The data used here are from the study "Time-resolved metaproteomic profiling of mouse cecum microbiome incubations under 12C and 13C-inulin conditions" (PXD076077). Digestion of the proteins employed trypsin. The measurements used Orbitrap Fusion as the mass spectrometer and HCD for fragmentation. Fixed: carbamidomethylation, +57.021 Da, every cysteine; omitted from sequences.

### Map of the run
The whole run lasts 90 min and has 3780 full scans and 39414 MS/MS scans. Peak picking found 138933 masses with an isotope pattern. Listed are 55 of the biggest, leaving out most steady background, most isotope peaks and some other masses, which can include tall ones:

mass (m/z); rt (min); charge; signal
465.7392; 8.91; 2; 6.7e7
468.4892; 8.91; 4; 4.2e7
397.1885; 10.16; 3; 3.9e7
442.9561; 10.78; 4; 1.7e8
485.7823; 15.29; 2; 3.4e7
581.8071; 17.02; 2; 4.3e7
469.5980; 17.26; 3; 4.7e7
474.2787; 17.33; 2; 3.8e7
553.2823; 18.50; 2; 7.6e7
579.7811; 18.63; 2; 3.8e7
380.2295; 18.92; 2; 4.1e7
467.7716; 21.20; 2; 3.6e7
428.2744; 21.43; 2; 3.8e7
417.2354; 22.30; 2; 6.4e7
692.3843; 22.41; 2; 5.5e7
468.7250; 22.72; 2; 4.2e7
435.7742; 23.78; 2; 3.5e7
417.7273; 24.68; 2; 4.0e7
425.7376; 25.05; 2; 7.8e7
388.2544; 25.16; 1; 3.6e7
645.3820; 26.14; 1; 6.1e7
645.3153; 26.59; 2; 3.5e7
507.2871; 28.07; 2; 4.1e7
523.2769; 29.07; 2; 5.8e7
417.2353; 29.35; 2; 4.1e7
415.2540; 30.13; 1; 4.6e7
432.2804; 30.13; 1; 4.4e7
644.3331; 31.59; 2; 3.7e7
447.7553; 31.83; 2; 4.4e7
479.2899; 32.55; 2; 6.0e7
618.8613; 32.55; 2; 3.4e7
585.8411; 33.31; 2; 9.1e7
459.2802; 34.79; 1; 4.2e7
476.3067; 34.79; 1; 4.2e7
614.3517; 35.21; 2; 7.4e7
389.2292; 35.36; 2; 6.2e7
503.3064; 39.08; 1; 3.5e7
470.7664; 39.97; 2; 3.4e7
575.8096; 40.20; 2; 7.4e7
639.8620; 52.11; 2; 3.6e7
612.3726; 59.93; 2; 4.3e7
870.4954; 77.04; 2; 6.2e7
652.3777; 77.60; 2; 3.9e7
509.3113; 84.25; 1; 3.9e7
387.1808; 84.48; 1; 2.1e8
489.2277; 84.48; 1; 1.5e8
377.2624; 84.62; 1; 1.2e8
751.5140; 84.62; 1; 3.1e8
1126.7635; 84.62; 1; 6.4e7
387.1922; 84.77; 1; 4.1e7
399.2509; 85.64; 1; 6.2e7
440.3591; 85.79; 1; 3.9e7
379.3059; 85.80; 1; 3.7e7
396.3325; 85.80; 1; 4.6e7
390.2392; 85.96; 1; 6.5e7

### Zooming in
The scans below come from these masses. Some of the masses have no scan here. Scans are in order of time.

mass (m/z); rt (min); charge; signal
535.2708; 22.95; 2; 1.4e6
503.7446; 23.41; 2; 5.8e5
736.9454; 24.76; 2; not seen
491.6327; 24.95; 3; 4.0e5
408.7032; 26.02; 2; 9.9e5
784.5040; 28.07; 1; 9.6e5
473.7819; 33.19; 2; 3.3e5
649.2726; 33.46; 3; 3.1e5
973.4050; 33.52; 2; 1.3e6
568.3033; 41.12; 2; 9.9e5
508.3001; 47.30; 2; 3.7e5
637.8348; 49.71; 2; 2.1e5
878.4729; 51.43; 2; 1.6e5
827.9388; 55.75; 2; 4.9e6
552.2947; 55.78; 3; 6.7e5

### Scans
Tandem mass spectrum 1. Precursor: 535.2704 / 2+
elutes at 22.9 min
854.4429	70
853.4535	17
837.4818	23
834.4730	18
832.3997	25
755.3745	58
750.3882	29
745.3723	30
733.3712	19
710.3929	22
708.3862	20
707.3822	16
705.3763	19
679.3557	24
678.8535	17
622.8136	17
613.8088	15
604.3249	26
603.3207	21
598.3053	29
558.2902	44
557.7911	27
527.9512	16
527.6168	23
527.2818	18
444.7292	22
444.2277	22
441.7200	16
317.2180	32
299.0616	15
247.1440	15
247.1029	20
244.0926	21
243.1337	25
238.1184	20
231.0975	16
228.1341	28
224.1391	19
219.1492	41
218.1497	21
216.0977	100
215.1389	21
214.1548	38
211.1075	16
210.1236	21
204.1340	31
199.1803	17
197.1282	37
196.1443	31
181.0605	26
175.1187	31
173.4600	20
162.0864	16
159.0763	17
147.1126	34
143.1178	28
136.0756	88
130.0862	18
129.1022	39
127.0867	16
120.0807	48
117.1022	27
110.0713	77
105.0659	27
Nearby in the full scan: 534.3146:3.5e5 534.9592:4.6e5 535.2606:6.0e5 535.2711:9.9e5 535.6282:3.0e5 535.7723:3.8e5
Proposed peptide: SQVGTMFATK (strong)
Peak labels:
ion	m/z
y1	147.1126
y7	755.3745
y8	854.4429
b2	216.0977
y1-H2O	129.1022
y1-NH3	130.0862
imm. F	120.0807

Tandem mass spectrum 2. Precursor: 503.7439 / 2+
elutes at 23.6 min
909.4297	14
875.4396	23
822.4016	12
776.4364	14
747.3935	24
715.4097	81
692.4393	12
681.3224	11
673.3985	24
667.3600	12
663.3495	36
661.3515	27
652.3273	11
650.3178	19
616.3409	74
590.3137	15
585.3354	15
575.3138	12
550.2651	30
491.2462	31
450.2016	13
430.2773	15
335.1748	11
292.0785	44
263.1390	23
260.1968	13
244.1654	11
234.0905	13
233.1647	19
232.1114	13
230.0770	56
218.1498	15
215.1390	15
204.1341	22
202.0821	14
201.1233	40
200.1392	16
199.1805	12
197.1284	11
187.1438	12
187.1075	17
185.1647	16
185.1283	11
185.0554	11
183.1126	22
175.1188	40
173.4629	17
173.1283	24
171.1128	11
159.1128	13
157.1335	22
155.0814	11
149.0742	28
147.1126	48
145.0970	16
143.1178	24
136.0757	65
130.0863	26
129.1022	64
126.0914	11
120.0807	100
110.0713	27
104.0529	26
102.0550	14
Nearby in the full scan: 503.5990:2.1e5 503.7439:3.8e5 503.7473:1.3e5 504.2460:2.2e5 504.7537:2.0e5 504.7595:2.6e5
Proposed peptide: MCVGEALAR (very strong)
Peak labels:
ion	m/z
y1	175.1188
y4	430.2773
y6	616.3409
y7	715.4097
y8	875.4396
b2	292.0785
imm. E	102.0550
imm. M	104.0529

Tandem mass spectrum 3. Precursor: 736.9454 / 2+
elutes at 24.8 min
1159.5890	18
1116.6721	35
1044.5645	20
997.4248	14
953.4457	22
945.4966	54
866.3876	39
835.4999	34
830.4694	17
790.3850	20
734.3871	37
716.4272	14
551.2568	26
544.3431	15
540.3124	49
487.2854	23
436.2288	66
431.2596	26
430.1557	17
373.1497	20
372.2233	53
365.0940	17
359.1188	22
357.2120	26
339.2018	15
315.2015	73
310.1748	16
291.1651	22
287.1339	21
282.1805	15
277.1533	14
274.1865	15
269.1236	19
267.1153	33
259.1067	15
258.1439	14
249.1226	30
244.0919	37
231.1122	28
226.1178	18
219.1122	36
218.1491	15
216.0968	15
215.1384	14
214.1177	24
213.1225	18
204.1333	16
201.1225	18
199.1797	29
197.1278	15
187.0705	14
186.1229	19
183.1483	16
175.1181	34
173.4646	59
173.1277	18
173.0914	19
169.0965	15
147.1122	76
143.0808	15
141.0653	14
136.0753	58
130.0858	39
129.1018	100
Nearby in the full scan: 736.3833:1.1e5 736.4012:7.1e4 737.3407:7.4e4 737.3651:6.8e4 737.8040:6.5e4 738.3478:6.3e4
Proposed peptide: KVEPIAPVVPAPQK (strong)
Peak labels:
ion	m/z
y1	147.1122
y3	372.2233
y5	540.3124
y8	835.4999
y11	1116.6721
b3	357.2120
y1-H2O	129.1018
y1-NH3	130.0858
y2-NH3	258.1439
b3-H2O	339.2018

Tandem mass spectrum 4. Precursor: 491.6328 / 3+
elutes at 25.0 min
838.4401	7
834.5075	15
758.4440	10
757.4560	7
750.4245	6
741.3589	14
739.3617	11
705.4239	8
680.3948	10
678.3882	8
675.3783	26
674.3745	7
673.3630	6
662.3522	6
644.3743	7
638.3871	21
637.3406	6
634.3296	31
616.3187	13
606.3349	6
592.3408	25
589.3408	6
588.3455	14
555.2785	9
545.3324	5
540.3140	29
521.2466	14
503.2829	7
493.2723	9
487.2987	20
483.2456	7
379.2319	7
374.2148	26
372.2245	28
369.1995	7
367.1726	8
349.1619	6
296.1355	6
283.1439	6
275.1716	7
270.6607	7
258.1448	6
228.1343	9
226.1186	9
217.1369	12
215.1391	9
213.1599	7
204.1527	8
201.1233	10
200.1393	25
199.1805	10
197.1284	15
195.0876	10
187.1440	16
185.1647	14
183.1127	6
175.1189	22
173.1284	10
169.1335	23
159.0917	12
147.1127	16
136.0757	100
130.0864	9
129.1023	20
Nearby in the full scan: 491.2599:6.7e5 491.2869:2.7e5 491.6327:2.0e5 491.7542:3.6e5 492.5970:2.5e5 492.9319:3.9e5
Same neutral mass as scan 3, in a different charge state and at about the same time. The peaks in common include scan 3's y1, y3 and y5.
Proposed peptide: KVEPIAPVVPAPQK (strong)
Peak labels:
ion	m/z
y1	147.1127
y2	275.1716
y3	372.2245
y5	540.3140
y5²⁺	270.6607
b6	638.3871
b8	834.5075
y1-H2O	129.1023
y1-NH3	130.0864
y2-NH3	258.1448

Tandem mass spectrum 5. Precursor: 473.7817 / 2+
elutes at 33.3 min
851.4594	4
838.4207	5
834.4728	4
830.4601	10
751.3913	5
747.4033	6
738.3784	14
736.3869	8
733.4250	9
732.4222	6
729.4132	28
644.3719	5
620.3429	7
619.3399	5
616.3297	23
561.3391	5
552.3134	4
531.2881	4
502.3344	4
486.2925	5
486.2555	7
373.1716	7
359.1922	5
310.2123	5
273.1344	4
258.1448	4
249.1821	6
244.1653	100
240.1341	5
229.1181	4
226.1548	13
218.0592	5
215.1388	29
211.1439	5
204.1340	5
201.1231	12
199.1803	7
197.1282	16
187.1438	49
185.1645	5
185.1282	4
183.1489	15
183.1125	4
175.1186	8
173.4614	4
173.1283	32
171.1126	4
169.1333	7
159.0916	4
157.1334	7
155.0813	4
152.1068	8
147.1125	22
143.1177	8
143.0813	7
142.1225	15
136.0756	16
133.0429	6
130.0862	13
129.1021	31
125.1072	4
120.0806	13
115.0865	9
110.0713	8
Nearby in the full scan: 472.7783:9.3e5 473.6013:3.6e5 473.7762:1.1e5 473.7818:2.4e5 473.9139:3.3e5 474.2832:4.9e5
Proposed peptide: LTLGSIDPK picked at isotope +3 (very strong)
Peak labels:
ion	m/z
y1	147.1125
y2	244.1653
y3	359.1922
y6	616.3297
y7	729.4132
y8	830.4601
b2	215.1388
y1-H2O	129.1021
y1-NH3	130.0862
y2-H2O	226.1548
b2-H2O	197.1282
b3-H2O	310.2123
a2	187.1438
int LG-CO	143.1177
int LG	171.1126
int SI-CO	173.1283
int SI-H2O	183.1125
int SI	201.1231
int ID	229.1181
int LGS-H2O	240.1341
int LGS	258.1448
int GSID	373.1716

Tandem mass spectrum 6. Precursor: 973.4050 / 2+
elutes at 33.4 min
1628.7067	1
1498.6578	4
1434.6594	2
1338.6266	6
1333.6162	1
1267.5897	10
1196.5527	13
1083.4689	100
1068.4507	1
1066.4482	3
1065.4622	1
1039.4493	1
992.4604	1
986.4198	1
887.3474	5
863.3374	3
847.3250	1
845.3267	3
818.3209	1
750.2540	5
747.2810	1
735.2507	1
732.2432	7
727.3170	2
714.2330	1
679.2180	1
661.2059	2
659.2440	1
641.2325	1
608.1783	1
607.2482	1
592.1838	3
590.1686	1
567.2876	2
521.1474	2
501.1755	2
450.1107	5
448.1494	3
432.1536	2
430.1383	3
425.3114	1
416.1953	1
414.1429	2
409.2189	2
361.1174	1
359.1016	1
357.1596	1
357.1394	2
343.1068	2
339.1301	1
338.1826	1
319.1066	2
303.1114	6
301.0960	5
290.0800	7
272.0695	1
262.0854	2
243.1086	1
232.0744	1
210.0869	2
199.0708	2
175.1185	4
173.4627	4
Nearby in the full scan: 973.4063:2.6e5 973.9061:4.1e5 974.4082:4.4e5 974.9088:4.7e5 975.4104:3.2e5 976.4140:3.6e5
Proposed peptide: TCECQAIPVCCGTAYR (very strong)
Peak labels:
ion	m/z
y1	175.1185
y2	338.1826
y3	409.2189
y5	567.2876
y6	727.3170
y7	887.3474
y8	986.4198
y9	1083.4689
y10	1196.5527
y11	1267.5897
b2	262.0854
b5	679.2180
b6	750.2540
b7	863.3374
y9-H2O	1065.4622
y9-NH3	1066.4482
b5-H2O	661.2059
b6-H2O	732.2432
b7-H2O	845.3267
int CE-H2O	272.0695
int CE	290.0800
int CGT-H2O	301.0960
int CGT	319.1066
int PVC	357.1596
int CEC	450.1107

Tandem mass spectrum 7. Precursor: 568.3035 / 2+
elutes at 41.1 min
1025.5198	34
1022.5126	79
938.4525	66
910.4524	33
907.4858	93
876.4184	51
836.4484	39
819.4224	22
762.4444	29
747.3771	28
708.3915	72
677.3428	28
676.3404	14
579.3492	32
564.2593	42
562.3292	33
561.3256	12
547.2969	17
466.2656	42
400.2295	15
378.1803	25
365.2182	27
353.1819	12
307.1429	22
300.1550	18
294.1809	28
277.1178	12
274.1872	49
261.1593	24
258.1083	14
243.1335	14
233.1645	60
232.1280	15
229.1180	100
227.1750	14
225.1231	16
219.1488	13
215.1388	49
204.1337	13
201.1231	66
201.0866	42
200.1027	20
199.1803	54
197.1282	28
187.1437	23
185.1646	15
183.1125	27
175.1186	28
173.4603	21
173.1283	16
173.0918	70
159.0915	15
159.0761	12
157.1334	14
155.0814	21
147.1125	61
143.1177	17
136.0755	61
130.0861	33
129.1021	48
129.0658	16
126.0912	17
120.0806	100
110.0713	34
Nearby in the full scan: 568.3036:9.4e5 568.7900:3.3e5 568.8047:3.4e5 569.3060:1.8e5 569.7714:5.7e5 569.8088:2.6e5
Proposed peptide: IDAQEITAFK (very strong)
Peak labels:
ion	m/z
y1	147.1125
y2	294.1809
y3	365.2182
y4	466.2656
y5	579.3492
y6	708.3915
y7	836.4484
y8	907.4858
y9	1022.5126
b2	229.1180
b3	300.1550
y1-H2O	129.1021
y1-NH3	130.0861
y7-NH3	819.4224
a2	201.1231
imm. F	120.0806

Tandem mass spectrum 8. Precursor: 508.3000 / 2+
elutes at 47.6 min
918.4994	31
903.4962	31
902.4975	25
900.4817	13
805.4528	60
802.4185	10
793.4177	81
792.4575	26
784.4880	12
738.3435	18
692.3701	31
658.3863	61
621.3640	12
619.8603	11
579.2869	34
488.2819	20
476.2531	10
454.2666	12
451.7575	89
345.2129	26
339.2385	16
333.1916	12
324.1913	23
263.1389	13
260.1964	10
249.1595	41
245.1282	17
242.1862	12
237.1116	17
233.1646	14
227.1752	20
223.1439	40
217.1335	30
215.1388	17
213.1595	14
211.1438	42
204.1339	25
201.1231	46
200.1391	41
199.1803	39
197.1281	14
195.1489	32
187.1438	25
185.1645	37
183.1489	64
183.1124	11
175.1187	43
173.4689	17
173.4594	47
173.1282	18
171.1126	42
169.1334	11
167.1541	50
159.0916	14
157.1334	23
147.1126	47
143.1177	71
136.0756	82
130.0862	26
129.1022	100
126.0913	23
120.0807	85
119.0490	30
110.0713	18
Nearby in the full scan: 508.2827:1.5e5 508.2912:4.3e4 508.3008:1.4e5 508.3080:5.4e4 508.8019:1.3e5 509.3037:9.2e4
Proposed peptide: IPFGIGQVGK (very strong)
Peak labels:
ion	m/z
y1	147.1126
y2	204.1339
y5	488.2819
y7	658.3863
y8	805.4528
y9²⁺	451.7575
b2	211.1438
y1-H2O	129.1022
y1-NH3	130.0862
a2	183.1489
imm. F	120.0807

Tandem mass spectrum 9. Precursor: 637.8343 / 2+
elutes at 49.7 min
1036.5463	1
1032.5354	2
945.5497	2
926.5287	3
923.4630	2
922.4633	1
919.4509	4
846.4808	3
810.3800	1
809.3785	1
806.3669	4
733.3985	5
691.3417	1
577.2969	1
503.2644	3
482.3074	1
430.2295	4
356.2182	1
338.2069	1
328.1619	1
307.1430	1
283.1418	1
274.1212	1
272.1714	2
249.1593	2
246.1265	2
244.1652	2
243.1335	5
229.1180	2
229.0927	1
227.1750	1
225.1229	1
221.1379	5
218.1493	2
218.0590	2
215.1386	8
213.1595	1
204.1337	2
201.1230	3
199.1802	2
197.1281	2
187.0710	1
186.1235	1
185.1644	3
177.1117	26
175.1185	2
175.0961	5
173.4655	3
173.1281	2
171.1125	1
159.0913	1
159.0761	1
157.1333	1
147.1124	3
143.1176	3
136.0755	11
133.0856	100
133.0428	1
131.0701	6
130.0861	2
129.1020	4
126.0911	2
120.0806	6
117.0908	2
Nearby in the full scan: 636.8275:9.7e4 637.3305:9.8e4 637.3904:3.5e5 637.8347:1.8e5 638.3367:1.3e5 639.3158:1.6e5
Proposed peptide: EIILDNFPDAK (very strong)
Peak labels:
ion	m/z
y1	147.1124
y2	218.1493
y4	430.2295
y5	577.2969
y6	691.3417
y7	806.3669
y8	919.4509
y9	1032.5354
b2	243.1335
b3	356.2182
y1-H2O	129.1020
y1-NH3	130.0861
y2-NH3	201.1230
b2-H2O	225.1229
b3-H2O	338.2069
a2	215.1386
imm. F	120.0806

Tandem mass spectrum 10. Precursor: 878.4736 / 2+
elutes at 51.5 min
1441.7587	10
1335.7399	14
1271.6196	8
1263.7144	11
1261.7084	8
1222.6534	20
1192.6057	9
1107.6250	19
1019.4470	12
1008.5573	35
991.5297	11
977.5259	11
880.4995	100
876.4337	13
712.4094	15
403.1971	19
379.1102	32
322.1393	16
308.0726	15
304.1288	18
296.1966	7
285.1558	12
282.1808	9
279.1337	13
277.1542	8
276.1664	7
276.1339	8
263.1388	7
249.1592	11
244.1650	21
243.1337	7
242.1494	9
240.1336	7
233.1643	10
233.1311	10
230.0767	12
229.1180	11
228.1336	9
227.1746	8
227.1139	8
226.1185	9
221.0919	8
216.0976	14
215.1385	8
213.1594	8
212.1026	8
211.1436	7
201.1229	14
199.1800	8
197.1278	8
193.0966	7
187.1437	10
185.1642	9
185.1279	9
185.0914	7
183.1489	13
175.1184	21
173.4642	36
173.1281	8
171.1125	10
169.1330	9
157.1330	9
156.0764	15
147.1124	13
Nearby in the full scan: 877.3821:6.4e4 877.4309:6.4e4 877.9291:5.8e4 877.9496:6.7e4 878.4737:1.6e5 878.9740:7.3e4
Proposed peptide: GYTVLDVQPAPALANAR (very strong)
Peak labels:
ion	m/z
y1	175.1184
y7	712.4094
y9	880.4995
y10	1008.5573
y11	1107.6250
y12	1222.6534
y13	1335.7399
b2	221.0919
b3	322.1393
y10-NH3	991.5297
b3-H2O	304.1288
b4-H2O	403.1971
a2	193.0966
int APA	240.1336
int PAL	282.1808

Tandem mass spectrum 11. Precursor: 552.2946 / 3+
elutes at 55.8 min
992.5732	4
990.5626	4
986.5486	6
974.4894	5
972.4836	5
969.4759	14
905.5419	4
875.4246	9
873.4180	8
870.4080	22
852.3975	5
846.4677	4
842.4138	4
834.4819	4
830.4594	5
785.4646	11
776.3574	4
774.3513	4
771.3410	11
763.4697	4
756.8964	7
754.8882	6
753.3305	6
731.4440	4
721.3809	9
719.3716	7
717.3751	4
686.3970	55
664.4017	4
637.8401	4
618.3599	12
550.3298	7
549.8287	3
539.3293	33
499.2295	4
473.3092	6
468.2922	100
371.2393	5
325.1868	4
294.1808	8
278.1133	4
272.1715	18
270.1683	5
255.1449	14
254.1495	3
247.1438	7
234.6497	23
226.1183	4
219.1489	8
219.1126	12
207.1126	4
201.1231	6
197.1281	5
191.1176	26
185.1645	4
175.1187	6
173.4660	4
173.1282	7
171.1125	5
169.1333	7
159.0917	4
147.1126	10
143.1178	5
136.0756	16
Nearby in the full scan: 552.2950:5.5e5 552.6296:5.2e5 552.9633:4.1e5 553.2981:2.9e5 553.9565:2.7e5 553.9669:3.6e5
Proposed peptide: SPQWTGGGVVFAPVPR (very strong)
Peak labels:
ion	m/z
y1	175.1187
y2	272.1715
y3	371.2393
y4	468.2922
y4²⁺	234.6497
y5	539.3293
y5²⁺	270.1683
y6	686.3970
y7	785.4646
b4	499.2295
b8	771.3410
b9	870.4080
b10	969.4759
y2-NH3	255.1449
b8-H2O	753.3305
b9-H2O	852.3975
a9	842.4138
int PV-CO	169.1333
int FA-CO	191.1176
int PV	197.1281
int FA	219.1126
int VF-CO	219.1489
int PQ	226.1183
int VF	247.1438
int PVP	294.1808
imm. W	159.0917

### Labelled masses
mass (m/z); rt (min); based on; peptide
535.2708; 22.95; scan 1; SQVGTMFATK
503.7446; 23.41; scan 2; MCVGEALAR
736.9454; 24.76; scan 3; KVEPIAPVVPAPQK
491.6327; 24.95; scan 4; KVEPIAPVVPAPQK
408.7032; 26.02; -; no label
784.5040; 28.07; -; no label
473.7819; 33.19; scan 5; LTLGSIDPK picked at isotope +3
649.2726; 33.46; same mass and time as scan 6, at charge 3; TCECQAIPVCCGTAYR
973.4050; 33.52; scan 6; TCECQAIPVCCGTAYR
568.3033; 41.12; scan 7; IDAQEITAFK
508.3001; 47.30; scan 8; IPFGIGQVGK
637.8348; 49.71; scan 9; EIILDNFPDAK
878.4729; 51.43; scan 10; GYTVLDVQPAPALANAR
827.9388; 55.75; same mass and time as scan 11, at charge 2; SPQWTGGGVVFAPVPR
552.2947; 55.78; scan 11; SPQWTGGGVVFAPVPR